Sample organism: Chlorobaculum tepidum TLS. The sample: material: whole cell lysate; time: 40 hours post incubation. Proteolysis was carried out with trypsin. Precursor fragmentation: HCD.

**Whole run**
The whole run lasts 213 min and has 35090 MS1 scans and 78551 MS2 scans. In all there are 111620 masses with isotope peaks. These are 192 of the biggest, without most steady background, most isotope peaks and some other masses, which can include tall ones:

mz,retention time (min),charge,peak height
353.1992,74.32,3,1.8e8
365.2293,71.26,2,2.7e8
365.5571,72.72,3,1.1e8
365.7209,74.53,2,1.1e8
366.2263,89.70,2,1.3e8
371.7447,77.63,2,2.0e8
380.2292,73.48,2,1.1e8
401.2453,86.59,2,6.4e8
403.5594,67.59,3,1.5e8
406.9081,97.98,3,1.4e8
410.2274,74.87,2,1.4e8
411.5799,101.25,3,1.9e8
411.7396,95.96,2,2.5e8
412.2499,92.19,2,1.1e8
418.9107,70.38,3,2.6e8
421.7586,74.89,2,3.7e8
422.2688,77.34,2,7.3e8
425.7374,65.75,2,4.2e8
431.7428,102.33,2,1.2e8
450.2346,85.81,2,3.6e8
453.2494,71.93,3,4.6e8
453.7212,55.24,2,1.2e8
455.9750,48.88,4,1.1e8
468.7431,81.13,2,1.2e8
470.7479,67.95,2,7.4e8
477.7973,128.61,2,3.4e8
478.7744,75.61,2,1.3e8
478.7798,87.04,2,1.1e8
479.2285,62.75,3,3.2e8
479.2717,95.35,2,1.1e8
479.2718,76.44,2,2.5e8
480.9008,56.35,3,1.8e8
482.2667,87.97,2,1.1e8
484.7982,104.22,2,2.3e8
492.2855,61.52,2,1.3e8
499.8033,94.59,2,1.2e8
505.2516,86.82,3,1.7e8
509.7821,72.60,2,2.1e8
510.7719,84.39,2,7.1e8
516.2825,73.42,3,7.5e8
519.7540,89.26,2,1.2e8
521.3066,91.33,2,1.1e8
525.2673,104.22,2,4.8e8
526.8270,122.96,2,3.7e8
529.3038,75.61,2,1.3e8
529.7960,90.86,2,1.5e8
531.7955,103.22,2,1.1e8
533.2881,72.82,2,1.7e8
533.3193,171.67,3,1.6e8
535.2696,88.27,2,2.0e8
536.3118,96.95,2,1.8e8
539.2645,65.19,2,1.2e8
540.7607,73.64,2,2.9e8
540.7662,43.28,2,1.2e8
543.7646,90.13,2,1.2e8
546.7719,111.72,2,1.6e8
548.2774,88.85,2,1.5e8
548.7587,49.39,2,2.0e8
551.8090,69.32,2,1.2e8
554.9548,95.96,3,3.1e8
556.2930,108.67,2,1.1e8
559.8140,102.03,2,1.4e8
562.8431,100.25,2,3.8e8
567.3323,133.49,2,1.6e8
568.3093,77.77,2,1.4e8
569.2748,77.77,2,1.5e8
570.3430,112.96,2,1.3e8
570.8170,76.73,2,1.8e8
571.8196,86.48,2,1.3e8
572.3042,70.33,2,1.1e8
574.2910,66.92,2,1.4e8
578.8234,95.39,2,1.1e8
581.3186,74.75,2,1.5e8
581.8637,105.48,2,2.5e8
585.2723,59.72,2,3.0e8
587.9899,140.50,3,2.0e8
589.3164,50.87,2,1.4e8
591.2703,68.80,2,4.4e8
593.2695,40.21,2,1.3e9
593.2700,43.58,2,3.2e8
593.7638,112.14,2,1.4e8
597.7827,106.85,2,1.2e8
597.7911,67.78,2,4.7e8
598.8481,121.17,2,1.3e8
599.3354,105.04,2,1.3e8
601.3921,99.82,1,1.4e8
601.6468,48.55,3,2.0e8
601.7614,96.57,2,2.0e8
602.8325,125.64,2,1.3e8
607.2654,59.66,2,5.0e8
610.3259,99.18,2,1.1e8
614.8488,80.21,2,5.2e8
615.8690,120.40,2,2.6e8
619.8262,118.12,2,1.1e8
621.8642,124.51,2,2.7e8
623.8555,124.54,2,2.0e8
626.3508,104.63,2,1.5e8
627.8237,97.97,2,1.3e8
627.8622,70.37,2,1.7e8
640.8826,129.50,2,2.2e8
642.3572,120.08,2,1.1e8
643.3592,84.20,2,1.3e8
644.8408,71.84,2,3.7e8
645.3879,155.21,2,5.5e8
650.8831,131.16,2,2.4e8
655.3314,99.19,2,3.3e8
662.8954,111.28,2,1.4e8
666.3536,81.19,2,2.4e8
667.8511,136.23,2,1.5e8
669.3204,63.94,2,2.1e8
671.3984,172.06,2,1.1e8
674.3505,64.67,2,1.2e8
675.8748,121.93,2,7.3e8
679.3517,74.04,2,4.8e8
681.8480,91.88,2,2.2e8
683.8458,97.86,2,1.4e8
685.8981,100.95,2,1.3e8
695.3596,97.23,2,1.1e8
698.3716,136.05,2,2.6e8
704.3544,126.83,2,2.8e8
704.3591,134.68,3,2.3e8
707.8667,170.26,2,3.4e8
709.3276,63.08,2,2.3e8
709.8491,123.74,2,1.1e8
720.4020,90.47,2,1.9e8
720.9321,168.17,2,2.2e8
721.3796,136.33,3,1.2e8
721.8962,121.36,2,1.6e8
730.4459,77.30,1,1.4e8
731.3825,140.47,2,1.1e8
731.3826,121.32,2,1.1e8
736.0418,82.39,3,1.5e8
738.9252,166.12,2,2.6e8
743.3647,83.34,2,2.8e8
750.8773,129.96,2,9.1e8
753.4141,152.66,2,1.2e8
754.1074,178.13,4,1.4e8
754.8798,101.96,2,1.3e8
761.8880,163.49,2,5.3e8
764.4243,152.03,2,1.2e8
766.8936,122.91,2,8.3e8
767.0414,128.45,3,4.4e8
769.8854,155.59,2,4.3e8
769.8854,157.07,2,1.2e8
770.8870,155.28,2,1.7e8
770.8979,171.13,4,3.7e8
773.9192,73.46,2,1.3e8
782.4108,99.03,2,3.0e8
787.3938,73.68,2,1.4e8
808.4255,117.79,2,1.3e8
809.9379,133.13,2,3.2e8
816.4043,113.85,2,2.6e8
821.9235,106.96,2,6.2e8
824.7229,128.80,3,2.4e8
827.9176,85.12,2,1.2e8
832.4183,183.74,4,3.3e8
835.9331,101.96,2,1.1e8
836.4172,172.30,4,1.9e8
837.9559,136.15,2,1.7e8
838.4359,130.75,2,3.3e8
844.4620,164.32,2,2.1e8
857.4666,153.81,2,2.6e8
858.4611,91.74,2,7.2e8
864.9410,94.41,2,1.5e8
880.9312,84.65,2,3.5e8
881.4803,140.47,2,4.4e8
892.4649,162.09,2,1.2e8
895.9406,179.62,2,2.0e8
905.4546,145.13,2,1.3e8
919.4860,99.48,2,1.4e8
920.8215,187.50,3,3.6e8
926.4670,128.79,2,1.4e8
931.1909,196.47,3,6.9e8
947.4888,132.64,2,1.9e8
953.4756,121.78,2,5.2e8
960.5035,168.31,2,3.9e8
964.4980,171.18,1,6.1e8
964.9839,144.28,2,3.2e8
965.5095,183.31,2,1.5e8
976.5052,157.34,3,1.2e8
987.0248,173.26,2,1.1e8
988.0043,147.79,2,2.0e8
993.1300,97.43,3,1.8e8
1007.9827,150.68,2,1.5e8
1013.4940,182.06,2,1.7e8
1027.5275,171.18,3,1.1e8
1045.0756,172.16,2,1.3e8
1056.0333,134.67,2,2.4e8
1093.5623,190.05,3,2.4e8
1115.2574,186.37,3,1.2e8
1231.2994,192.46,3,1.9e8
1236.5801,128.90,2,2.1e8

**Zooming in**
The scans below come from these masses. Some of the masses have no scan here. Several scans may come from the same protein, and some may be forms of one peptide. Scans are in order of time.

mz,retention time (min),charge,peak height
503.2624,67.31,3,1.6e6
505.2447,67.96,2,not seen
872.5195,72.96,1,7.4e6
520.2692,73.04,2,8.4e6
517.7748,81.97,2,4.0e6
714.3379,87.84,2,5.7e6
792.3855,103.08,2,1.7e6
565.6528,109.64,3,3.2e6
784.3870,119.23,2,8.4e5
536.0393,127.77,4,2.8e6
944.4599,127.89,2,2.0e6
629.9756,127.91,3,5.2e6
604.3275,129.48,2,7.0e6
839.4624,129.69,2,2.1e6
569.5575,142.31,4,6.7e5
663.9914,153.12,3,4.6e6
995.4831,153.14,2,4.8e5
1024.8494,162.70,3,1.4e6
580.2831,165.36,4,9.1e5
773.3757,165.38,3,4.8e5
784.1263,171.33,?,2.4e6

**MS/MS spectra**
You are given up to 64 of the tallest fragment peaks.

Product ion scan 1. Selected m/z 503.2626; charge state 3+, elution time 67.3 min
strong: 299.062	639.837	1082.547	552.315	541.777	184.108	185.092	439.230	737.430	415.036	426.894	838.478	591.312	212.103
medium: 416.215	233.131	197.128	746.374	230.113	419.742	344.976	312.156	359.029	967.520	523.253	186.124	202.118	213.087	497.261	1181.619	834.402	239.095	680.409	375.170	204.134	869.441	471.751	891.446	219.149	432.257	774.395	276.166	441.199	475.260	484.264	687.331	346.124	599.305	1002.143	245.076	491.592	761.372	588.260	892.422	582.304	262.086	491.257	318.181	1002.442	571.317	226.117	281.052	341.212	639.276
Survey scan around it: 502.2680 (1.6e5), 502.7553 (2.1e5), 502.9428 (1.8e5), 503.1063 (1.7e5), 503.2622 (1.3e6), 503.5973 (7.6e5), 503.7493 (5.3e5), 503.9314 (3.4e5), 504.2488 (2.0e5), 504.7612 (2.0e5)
Interpreted peaks: [(276.166, "y2"), (439.230, "y3"), (552.315, "y4"), (680.409, "y5"), (737.430, "y6"), (838.478, "y7"), (419.742, "y7^2+"), (967.520, "y8"), (484.264, "y8^2+"), (1082.547, "y9"), (541.777, "y9^2+"), (1181.619, "y10"), (591.312, "y10^2+"), (639.837, "y11^2+"), (426.894, "y11^3+"), (230.113, "b2"), (475.260, "y8-H2O^2+"), (582.304, "y10-H2O^2+"), (212.103, "b2-H2O"), (213.087, "b2-NH3"), (523.253, "b5-H2O"), (202.118, "a2"), (497.261, "precursor-H2O^3+"), (186.124, "internal-GK"), (197.128, "internal-PV"), (245.076, "internal-DE"), (312.156, "internal-PVD"), (346.124, "internal-DET"), (416.215, "internal-ETGK"), (441.199, "internal-PVDE")]
Leading candidate: QTPVDETGKLYTR, near certain, 99%
Source protein: prolyl oligopeptidase (CT1301, Q8KCV9)

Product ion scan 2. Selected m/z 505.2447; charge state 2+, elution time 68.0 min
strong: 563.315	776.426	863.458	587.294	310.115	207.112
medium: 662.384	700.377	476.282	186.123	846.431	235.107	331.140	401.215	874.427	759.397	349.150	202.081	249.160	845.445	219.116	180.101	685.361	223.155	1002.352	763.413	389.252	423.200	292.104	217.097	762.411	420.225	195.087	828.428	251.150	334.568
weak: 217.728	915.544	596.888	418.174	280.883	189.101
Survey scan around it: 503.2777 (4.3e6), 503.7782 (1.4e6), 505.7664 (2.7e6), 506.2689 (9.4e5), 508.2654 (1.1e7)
Interpreted peaks: [(401.215, "y3"), (587.294, "y4"), (700.377, "y5"), (310.115, "b3"), (423.200, "b4"), (292.104, "b3-H2O")]
Leading candidate: DGHIWPER, very likely, 90%
Source protein: prolyl oligopeptidase (CT1301, Q8KCV9)
Likely also present: FSNVSSLTR/2 at m/z 505.77, with b2 235.107, b3 349.150, y3 389.252, y4 476.282, y5 563.315, y6 662.384, y7 776.426, y8 863.458

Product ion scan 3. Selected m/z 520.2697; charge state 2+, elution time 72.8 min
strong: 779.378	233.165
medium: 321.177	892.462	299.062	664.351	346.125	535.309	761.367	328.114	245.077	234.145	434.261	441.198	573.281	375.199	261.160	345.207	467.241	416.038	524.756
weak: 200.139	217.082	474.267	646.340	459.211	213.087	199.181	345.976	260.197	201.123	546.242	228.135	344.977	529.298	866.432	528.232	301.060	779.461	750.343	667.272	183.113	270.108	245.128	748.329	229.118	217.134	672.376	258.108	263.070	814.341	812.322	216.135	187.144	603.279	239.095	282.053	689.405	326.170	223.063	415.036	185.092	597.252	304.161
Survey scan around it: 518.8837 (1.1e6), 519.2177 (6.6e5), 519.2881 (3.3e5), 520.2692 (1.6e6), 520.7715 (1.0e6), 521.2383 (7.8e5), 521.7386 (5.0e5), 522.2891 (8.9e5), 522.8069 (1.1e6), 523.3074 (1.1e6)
Interpreted peaks: [(234.145, "y2"), (321.177, "y3"), (434.261, "y4"), (535.309, "y5"), (664.351, "y6"), (779.378, "y7"), (892.462, "y8"), (261.160, "b2"), (216.135, "y2-H2O"), (646.340, "y6-H2O"), (761.367, "y7-H2O"), (233.165, "a2"), (183.113, "internal-LS-H2O"), (201.123, "internal-LS"), (217.082, "internal-DE-CO"), (229.118, "internal-ID"), (245.077, "internal-DE"), (328.114, "internal-DET-H2O"), (346.125, "internal-DET"), (459.211, "internal-IDET")]
Leading candidate: FIDETLSSK, near certain, 99%
Source protein: prolyl oligopeptidase (CT1301, Q8KCV9)

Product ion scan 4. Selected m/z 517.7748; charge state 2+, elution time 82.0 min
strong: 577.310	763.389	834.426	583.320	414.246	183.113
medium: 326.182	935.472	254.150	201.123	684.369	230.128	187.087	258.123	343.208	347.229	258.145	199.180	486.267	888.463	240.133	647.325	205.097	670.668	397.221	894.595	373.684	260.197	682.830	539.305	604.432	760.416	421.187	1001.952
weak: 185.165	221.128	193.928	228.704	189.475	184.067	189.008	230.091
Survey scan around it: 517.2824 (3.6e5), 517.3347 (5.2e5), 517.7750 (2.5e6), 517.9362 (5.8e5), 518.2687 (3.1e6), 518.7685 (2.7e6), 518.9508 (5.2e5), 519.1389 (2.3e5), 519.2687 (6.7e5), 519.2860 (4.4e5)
Interpreted peaks: [(343.208, "y3"), (414.246, "y4"), (577.310, "y5"), (763.389, "y6"), (834.426, "y7"), (935.472, "y8"), (201.123, "b2"), (326.182, "y3-NH3"), (397.221, "y4-NH3"), (373.684, "y6-NH3^2+"), (183.113, "b2-H2O"), (254.150, "b3-H2O"), (230.128, "internal-AW-CO"), (240.133, "internal-APA"), (258.123, "internal-AW"), (421.187, "internal-AWY")]
Leading candidate: VTAWYAPAR, near certain, 99%
Source protein: prolyl oligopeptidase (CT1301, Q8KCV9)
Likely also present: FGFTPPNQK/2 at m/z 518.27, with b2 205.097, y4 486.267, y5 583.320, y6 684.369, y8 888.463

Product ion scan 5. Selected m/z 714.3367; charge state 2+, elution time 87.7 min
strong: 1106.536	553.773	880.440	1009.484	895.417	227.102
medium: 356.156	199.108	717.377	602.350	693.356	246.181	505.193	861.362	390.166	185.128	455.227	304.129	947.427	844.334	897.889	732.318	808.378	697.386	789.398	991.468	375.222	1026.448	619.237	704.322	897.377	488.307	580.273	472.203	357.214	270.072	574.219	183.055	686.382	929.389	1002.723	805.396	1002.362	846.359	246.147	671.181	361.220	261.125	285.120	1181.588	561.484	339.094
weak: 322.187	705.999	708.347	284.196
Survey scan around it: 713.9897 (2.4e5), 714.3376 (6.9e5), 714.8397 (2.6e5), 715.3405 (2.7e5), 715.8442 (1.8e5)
Interpreted peaks: [(246.181, "y2"), (375.222, "y3"), (488.307, "y4"), (602.350, "y5"), (717.377, "y6"), (880.440, "y7"), (1009.484, "y8"), (1106.536, "y9"), (553.773, "y9^2+"), (357.214, "y3-H2O"), (991.468, "y8-H2O"), (304.129, "b3-H2O"), (199.108, "internal-PE-CO"), (227.102, "internal-PE"), (261.125, "internal-YP"), (390.166, "internal-YPE"), (472.203, "internal-DNLE"), (505.193, "internal-PEYD"), (619.237, "internal-PEYDN"), (732.318, "internal-PEYDNL")]
Leading candidate: ASYPEYDNLEVK, near certain, 99%
Source protein: prolyl oligopeptidase (CT1301, Q8KCV9)
Likely also present: GNDNMSDLEFER/2 at m/z 713.80, with y4 580.273, y5 693.356, y6 808.378, y7 895.417, y8 1026.448

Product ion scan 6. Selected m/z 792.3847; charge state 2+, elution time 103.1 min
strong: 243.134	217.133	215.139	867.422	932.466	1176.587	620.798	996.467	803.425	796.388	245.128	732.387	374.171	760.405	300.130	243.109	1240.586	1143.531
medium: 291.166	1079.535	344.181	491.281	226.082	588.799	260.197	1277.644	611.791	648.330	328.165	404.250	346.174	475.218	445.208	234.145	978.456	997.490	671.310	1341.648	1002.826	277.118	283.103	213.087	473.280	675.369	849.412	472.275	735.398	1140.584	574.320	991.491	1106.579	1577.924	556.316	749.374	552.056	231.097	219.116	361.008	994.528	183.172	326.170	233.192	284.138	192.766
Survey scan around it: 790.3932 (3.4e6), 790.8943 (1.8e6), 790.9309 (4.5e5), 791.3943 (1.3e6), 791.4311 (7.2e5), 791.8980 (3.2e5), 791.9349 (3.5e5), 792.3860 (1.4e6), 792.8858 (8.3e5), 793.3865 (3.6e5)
Interpreted peaks: [(234.145, "y2"), (291.166, "y3"), (404.250, "y4"), (491.281, "y5"), (796.388, "y8"), (867.422, "y9"), (996.467, "y10"), (1143.531, "y11"), (1240.586, "y12"), (620.798, "y12^2+"), (243.134, "b2"), (344.181, "b3"), (574.320, "y6-CH4SO"), (675.369, "y7-CH4SO"), (732.387, "y8-CH4SO"), (803.425, "y9-CH4SO"), (849.412, "y9-H2O"), (932.466, "y10-CH4SO"), (978.456, "y10-H2O"), (1079.535, "y11-CH4SO"), (1176.587, "y12-CH4SO"), (588.799, "y12-CH4SO^2+"), (611.791, "y12-H2O^2+"), (326.170, "b3-H2O"), (215.139, "a2"), (213.087, "internal-ET-H2O"), (217.133, "internal-PF-CO"), (231.097, "internal-ET"), (245.128, "internal-PF"), (277.118, "internal-FE"), (328.165, "internal-TPF-H2O"), (346.174, "internal-TPF"), (374.171, "internal-PFE"), (445.208, "internal-PFEA"), (475.218, "internal-ETPF")]
Leading candidate: IETPFEAGTM[+15.9949]SIGSK, near certain, 99%
Source protein: prolyl oligopeptidase (CT1301, Q8KCV9)

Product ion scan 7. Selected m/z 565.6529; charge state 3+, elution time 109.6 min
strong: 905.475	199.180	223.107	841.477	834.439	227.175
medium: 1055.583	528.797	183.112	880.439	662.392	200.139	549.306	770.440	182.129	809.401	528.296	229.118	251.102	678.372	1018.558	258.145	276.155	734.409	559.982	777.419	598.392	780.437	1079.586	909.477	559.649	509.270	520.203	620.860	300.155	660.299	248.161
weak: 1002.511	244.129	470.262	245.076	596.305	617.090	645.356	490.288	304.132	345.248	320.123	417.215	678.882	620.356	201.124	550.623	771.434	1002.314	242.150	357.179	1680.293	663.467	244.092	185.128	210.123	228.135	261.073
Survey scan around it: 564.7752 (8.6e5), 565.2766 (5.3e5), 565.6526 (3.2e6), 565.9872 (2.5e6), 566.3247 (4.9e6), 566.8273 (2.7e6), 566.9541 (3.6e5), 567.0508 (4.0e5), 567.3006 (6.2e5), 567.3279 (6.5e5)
Interpreted peaks: [(276.155, "y2"), (1055.583, "y9"), (528.296, "y9^2+"), (620.356, "y11^2+"), (734.409, "y13^2+"), (228.135, "b2"), (258.145, "y2-H2O"), (210.123, "b2-H2O"), (509.270, "b5-H2O"), (777.419, "b8-NH3"), (200.139, "a2"), (559.649, "precursor-H2O^3+"), (559.982, "precursor-NH3^3+"), (620.860, "y11^2+ 13C")]
Leading candidate: QVLDAIPGRNELIEK, very likely, 90%
Source protein: prolyl oligopeptidase (CT1301, Q8KCV9)
Likely also present: LLAGDIGM[+15.9949]VVK/2 at m/z 566.33, with b2 227.175, y3 345.248, b5 470.262, y5 549.306, y6 662.392, y8 834.439, y9 905.475, y10 1018.558

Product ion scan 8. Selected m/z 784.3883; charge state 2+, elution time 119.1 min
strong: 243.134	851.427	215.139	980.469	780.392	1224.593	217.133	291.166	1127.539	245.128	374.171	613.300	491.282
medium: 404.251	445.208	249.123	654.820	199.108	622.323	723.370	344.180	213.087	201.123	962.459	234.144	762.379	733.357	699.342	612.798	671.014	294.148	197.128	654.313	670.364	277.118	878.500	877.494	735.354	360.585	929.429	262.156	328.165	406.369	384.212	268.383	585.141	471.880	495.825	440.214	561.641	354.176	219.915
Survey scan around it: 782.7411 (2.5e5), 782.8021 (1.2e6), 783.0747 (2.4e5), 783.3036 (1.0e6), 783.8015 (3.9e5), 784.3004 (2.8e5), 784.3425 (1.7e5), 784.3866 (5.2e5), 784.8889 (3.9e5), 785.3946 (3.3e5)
Against scan 6, this peptide measures about 15.99 Da lighter. Recurring here: that scan's b2, b3, y2, y3, y4 and y5. Moved by the same mass: that scan's y8 to 780.392, y9 to 851.427, y10 to 980.469, y11 to 1127.539, y12 to 1224.593.
Interpreted peaks: [(234.144, "y2"), (291.166, "y3"), (404.251, "y4"), (491.282, "y5"), (622.323, "y6"), (723.370, "y7"), (780.392, "y8"), (851.427, "y9"), (980.469, "y10"), (1127.539, "y11"), (1224.593, "y12"), (612.798, "y12^2+"), (243.134, "b2"), (344.180, "b3"), (762.379, "y8-H2O"), (962.459, "y10-H2O"), (654.313, "y13-H2O^2+"), (215.139, "a2"), (199.108, "internal-TP"), (201.123, "internal-SI"), (217.133, "internal-PF-CO"), (245.128, "internal-PF"), (249.123, "internal-FE-CO"), (277.118, "internal-FE"), (374.171, "internal-PFE"), (445.208, "internal-PFEA"), (654.820, "y13-H2O^2+ 13C")]
Leading candidate: IETPFEAGTMSIGSK, near certain, 99%
Source protein: prolyl oligopeptidase (CT1301, Q8KCV9)

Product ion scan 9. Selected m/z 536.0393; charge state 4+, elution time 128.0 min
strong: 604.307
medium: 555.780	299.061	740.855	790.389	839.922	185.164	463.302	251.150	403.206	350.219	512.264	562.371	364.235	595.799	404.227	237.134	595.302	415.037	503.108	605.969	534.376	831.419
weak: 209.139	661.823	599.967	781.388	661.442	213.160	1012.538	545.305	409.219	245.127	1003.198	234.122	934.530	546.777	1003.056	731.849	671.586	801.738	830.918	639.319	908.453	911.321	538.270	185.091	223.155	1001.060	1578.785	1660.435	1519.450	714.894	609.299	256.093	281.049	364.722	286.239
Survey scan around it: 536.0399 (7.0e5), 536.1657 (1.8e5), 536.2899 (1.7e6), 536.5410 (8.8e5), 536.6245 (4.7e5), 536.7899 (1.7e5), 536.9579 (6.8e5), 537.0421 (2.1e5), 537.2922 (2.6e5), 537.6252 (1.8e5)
Interpreted peaks: [(409.219, "y3"), (404.227, "y6^2+"), (512.264, "y8^2+"), (555.780, "y9^2+"), (604.307, "y10^2+"), (403.206, "y10^3+"), (661.823, "y11^2+"), (740.855, "y13^2+"), (790.389, "y14^2+"), (839.922, "y15^2+"), (908.453, "y16^2+"), (605.969, "y16^3+"), (213.160, "b2"), (463.302, "b4"), (562.371, "b5"), (661.442, "b6"), (934.530, "b9"), (245.127, "y2-NH3"), (546.777, "y9-H2O^2+"), (595.302, "y10-H2O^2+"), (595.799, "y10-NH3^2+"), (731.849, "y13-H2O^2+"), (781.388, "y14-H2O^2+"), (830.918, "y15-H2O^2+"), (1012.538, "y18-H2O^2+"), (185.164, "a2"), (534.376, "a5"), (185.091, "internal-PS"), (209.139, "internal-HV-CO"), (223.155, "internal-LH-CO"), (237.134, "internal-HV"), (251.150, "internal-LH"), (350.219, "internal-LHV"), (364.235, "internal-LLH"), (831.419, "y15-H2O^2+ 13C")]
Leading candidate: VLLHVVGTDPSTDREIFSR, near certain, 99%
Source protein: prolyl oligopeptidase (CT1301, Q8KCV9)

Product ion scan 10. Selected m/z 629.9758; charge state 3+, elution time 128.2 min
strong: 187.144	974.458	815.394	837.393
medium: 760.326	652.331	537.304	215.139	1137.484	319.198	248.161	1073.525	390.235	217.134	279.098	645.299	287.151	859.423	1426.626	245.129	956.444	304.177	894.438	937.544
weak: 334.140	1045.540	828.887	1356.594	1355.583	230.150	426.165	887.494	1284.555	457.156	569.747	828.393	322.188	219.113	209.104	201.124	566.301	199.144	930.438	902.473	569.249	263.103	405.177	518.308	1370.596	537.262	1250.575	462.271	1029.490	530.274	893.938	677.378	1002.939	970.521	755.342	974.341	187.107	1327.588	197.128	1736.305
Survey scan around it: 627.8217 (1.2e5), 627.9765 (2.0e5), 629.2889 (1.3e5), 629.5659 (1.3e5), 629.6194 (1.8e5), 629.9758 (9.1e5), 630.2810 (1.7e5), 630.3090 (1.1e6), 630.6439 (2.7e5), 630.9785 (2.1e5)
Interpreted peaks: [(248.161, "y2"), (319.198, "y3"), (390.235, "y4"), (537.304, "y5"), (652.331, "y6"), (815.394, "y7"), (1029.490, "y9"), (837.393, "y14^2+"), (893.938, "y15^2+"), (215.139, "b2"), (518.308, "b4"), (974.458, "b8"), (1073.525, "b9"), (537.262, "b9^2+"), (230.150, "y2-H2O"), (187.107, "y4-NH3^2+"), (755.342, "y13-NH3^2+"), (828.393, "y14-H2O^2+"), (828.887, "y14-NH3^2+"), (197.128, "b2-H2O"), (956.444, "b8-H2O"), (187.144, "a2"), (219.113, "internal-FA"), (263.103, "internal-DF"), (279.098, "internal-YD"), (304.177, "internal-FR"), (334.140, "internal-DFA"), (405.177, "internal-DFAA"), (426.165, "internal-YDF"), (457.156, "internal-PEDD"), (530.274, "internal-FRPE")]
Leading candidate: TLFRPEDDVYDFAATK, near certain, 99%
Source protein: prolyl oligopeptidase (CT1301, Q8KCV9)

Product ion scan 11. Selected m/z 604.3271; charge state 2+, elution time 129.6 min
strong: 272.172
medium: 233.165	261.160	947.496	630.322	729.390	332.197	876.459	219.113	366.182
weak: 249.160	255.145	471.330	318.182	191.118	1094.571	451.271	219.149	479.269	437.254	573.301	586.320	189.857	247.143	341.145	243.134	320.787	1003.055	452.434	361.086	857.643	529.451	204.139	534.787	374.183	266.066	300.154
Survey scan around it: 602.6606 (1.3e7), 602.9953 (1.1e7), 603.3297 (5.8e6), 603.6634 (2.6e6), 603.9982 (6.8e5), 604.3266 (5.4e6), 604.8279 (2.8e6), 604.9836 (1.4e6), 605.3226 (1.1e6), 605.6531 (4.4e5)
Interpreted peaks: [(272.172, "y2"), (573.301, "y5"), (630.322, "y6"), (729.390, "y7"), (876.459, "y8"), (947.496, "y9"), (1094.571, "y10"), (261.160, "b2"), (332.197, "b3"), (479.269, "b4"), (255.145, "y2-NH3"), (233.165, "a2"), (451.271, "a4"), (191.118, "internal-FA-CO"), (219.113, "internal-FA"), (219.149, "internal-FV-CO"), (247.143, "internal-FV"), (318.182, "internal-AFV"), (366.182, "internal-FAF")]
Leading candidate: IFAFVGSVDPR, near certain, 99%
Source protein: prolyl oligopeptidase (CT1301, Q8KCV9)

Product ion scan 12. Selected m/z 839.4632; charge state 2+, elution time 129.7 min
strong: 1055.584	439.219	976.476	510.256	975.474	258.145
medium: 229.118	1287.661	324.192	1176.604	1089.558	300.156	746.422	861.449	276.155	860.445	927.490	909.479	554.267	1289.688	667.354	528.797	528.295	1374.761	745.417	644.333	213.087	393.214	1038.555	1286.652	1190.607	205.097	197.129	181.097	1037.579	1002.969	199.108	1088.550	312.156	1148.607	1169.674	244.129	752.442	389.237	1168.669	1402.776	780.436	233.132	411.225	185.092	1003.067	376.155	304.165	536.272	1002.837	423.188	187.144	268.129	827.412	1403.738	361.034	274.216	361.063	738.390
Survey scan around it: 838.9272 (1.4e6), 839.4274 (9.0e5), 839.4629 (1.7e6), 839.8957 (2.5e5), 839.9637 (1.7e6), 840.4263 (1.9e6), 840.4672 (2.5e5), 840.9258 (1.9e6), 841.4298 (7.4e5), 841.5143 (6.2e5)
Compared with scan 7, the neutral mass is about 17.03 Da lighter. Recurring here: scan 7's y2, y9 and y9^2+.
Interpreted peaks: [(276.155, "y2"), (389.237, "y3"), (745.417, "y6"), (1055.584, "y9"), (528.295, "y9^2+"), (1168.669, "y10"), (324.192, "b3"), (439.219, "b4"), (510.256, "b5"), (1176.604, "b11"), (1289.688, "b12"), (1402.776, "b13"), (258.145, "y2-H2O"), (1037.579, "y9-H2O"), (1038.555, "y9-NH3"), (411.225, "a4"), (1148.607, "a11"), (300.156, "internal-LDA"), (554.267, "internal-PGRNE"), (667.354, "internal-PGRNEL"), (528.797, "y9^2+ 13C"), (1169.674, "y10 13C")]
Leading candidate: [-17.0265]-QVLDAIPGRNELIEK, near certain, 99%
Source protein: prolyl oligopeptidase (CT1301, Q8KCV9)

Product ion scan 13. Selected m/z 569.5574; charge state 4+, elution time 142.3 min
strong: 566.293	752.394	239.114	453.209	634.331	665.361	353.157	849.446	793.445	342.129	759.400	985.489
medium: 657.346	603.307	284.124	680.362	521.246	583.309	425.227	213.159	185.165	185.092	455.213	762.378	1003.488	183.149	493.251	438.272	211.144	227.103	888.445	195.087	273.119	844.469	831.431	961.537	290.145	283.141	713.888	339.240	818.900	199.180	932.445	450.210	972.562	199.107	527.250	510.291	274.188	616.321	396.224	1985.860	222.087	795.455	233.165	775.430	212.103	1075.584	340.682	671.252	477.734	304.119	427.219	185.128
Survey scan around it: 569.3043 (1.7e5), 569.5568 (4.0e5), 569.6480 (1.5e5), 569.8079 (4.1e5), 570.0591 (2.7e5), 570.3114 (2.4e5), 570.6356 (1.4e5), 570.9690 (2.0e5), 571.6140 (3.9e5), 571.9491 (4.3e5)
Interpreted peaks: [(290.145, "y2"), (453.209, "y3"), (566.293, "y4"), (665.361, "y5"), (752.394, "y6"), (849.446, "y7"), (425.227, "y7^2+"), (239.114, "b2"), (353.157, "b3"), (450.210, "b4"), (521.246, "b5"), (634.331, "b6"), (844.469, "b8"), (972.562, "b9"), (657.346, "b12^2+"), (713.888, "b13^2+"), (273.119, "y2-NH3"), (831.431, "y7-H2O"), (616.321, "b6-H2O"), (493.251, "a5"), (183.149, "internal-LP-CO"), (185.092, "internal-PS"), (185.128, "internal-AL"), (185.165, "internal-VI-CO"), (199.107, "internal-PE-CO"), (211.144, "internal-LP"), (212.103, "internal-NP"), (213.159, "internal-VI"), (227.103, "internal-PE"), (283.141, "internal-NPA"), (339.240, "internal-PIK"), (342.129, "internal-PED"), (396.224, "internal-NPAL"), (455.213, "internal-PEDI"), (680.362, "internal-PIKPED")]
Leading candidate: THNPALPIKPEDIPSVIYDR, near certain, 99%
Source protein: prolyl oligopeptidase (CT1301, Q8KCV9)

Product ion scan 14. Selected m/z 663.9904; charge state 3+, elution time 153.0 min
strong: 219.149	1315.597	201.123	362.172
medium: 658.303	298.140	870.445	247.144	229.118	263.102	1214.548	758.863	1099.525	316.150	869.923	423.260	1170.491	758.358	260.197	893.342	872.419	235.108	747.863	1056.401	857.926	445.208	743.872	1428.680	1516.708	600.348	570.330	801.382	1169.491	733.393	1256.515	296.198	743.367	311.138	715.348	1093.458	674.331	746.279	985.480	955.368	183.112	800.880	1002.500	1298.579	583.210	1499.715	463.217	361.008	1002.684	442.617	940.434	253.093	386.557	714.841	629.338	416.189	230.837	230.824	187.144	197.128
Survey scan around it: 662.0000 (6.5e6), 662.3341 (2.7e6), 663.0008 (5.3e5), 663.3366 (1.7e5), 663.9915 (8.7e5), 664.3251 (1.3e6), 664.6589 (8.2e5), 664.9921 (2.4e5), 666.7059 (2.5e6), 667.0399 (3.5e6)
Interpreted peaks: [(260.197, "y2"), (423.260, "y3"), (570.330, "y4"), (733.393, "y5"), (870.445, "y6"), (985.480, "y7"), (1099.525, "y8"), (1214.548, "y9"), (1315.597, "y10"), (658.303, "y10^2+"), (1428.680, "y11"), (714.841, "y11^2+"), (758.358, "y12^2+"), (872.419, "y14^2+"), (247.144, "b2"), (362.172, "b3"), (1298.579, "y10-NH3"), (219.149, "a2"), (183.112, "internal-LS-H2O"), (201.123, "internal-LS"), (229.118, "internal-DL"), (235.108, "internal-FD-CO"), (253.093, "internal-DH"), (263.102, "internal-FD"), (298.140, "internal-DLS-H2O"), (311.138, "internal-YF"), (316.150, "internal-DLS"), (463.217, "internal-FDLS"), (715.348, "y11^2+ 13C"), (758.863, "y12^2+ 13C")]
Leading candidate: VFDLSITDNDHYFYLK, near certain, 99%
Source protein: prolyl oligopeptidase (CT1301, Q8KCV9)

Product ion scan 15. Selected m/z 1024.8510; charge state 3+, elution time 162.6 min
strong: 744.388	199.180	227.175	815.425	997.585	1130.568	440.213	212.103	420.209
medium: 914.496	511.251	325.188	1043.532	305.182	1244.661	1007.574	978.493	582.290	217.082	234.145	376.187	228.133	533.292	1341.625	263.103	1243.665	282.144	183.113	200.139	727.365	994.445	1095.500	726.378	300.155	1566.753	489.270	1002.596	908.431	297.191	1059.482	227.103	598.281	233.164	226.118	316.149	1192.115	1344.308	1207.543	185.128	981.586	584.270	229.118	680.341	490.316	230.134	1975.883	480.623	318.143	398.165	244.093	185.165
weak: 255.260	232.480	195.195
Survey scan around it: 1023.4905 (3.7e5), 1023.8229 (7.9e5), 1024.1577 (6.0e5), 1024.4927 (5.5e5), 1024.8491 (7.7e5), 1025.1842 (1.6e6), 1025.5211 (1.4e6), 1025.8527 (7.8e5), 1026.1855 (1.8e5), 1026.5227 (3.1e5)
Interpreted peaks: [(234.145, "y2"), (305.182, "y3"), (420.209, "y4"), (533.292, "y5"), (744.388, "y7"), (815.425, "y8"), (914.496, "y9"), (1043.532, "y10"), (1130.568, "y11"), (227.175, "b2"), (489.270, "b4"), (726.378, "y7-H2O"), (727.365, "y7-NH3"), (199.180, "a2"), (200.139, "internal-NI-CO"), (212.103, "internal-PN"), (217.082, "internal-SE"), (228.133, "internal-NI"), (229.118, "internal-EV"), (263.103, "internal-FD"), (282.144, "internal-PTT-H2O"), (300.155, "internal-PTT"), (316.149, "internal-SEV"), (325.188, "internal-PNI"), (376.187, "internal-LFD"), (440.213, "internal-PNID"), (511.251, "internal-PNIDA"), (598.281, "internal-PNIDAS")]
Leading candidate: LLFDPTTYKDGSGSTFVISEVAPNIDASK, very likely, 90%
Source protein: prolyl oligopeptidase (CT1301, Q8KCV9)

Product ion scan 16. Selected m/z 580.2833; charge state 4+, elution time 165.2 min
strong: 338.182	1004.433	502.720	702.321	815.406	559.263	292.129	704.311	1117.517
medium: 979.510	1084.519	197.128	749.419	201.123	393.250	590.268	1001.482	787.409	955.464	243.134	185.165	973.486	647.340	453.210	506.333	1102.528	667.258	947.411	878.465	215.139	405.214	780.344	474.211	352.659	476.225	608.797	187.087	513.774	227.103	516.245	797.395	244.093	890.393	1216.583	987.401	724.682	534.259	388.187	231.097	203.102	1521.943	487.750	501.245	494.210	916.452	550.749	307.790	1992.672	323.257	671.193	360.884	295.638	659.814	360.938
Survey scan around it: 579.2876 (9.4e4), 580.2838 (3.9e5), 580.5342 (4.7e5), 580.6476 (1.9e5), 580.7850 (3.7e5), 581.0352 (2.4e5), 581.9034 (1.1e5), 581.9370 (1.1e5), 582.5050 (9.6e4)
Interpreted peaks: [(338.182, "y2"), (453.210, "y3"), (590.268, "y4"), (295.638, "y4^2+"), (704.311, "y5"), (352.659, "y5^2+"), (890.393, "y6"), (947.411, "y7"), (474.211, "y7^2+"), (1004.433, "y8"), (502.720, "y8^2+"), (1117.517, "y9"), (559.263, "y9^2+"), (1216.583, "y10"), (608.797, "y10^2+"), (476.225, "b4"), (702.321, "b6"), (815.406, "b7"), (1001.482, "b8"), (501.245, "b8^2+"), (1102.528, "b9"), (987.401, "y8-NH3"), (494.210, "y8-NH3^2+"), (550.749, "y9-NH3^2+"), (187.087, "b2-H2O"), (797.395, "b7-H2O"), (1084.519, "b9-H2O"), (292.129, "a3"), (787.409, "a7"), (973.486, "a8"), (201.123, "internal-TV"), (215.139, "internal-EL-CO"), (227.103, "internal-PE"), (243.134, "internal-EL")]
Leading candidate: GFDRPELWTVIGGWNHDYR, near certain, 99%
Source protein: prolyl oligopeptidase (CT1301, Q8KCV9)

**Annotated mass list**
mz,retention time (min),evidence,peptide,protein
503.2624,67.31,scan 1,QTPVDETGKLYTR,prolyl oligopeptidase (Q8KCV9)
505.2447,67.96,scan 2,DGHIWPER,prolyl oligopeptidase (Q8KCV9)
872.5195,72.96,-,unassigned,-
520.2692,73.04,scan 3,FIDETLSSK,prolyl oligopeptidase (Q8KCV9)
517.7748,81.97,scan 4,VTAWYAPAR,prolyl oligopeptidase (Q8KCV9)
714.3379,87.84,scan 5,ASYPEYDNLEVK,prolyl oligopeptidase (Q8KCV9)
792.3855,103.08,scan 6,IETPFEAGTM[+15.9949]SIGSK,prolyl oligopeptidase (Q8KCV9)
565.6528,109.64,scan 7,QVLDAIPGRNELIEK,prolyl oligopeptidase (Q8KCV9)
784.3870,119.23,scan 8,IETPFEAGTMSIGSK,prolyl oligopeptidase (Q8KCV9)
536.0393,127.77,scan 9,VLLHVVGTDPSTDREIFSR,prolyl oligopeptidase (Q8KCV9)
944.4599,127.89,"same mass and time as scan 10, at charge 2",TLFRPEDDVYDFAATK,prolyl oligopeptidase (Q8KCV9)
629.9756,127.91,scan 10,TLFRPEDDVYDFAATK,prolyl oligopeptidase (Q8KCV9)
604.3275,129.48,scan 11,IFAFVGSVDPR,prolyl oligopeptidase (Q8KCV9)
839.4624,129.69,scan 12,[-17.0265]-QVLDAIPGRNELIEK,prolyl oligopeptidase (Q8KCV9)
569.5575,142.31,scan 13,THNPALPIKPEDIPSVIYDR,prolyl oligopeptidase (Q8KCV9)
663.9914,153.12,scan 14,VFDLSITDNDHYFYLK,prolyl oligopeptidase (Q8KCV9)
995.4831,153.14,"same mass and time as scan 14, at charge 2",VFDLSITDNDHYFYLK,prolyl oligopeptidase (Q8KCV9)
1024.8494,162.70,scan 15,LLFDPTTYKDGSGSTFVISEVAPNIDASK,prolyl oligopeptidase (Q8KCV9)
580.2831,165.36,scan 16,GFDRPELWTVIGGWNHDYR,prolyl oligopeptidase (Q8KCV9)
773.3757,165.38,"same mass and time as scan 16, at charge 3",GFDRPELWTVIGGWNHDYR,prolyl oligopeptidase (Q8KCV9)
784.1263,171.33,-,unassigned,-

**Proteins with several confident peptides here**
- Scans 1, 2, 3, 4, 5, 6, 7, 8, 9, 10, 11, 12, 13, 14, 15 and 16: 14 peptides of prolyl oligopeptidase (CT1301, Q8KCV9). These scans cover residues 45-59, 71-99, 108-136, 158-165, 204-242, 247-266, 277-292, 369-402 and 413-433 of its 695 residues.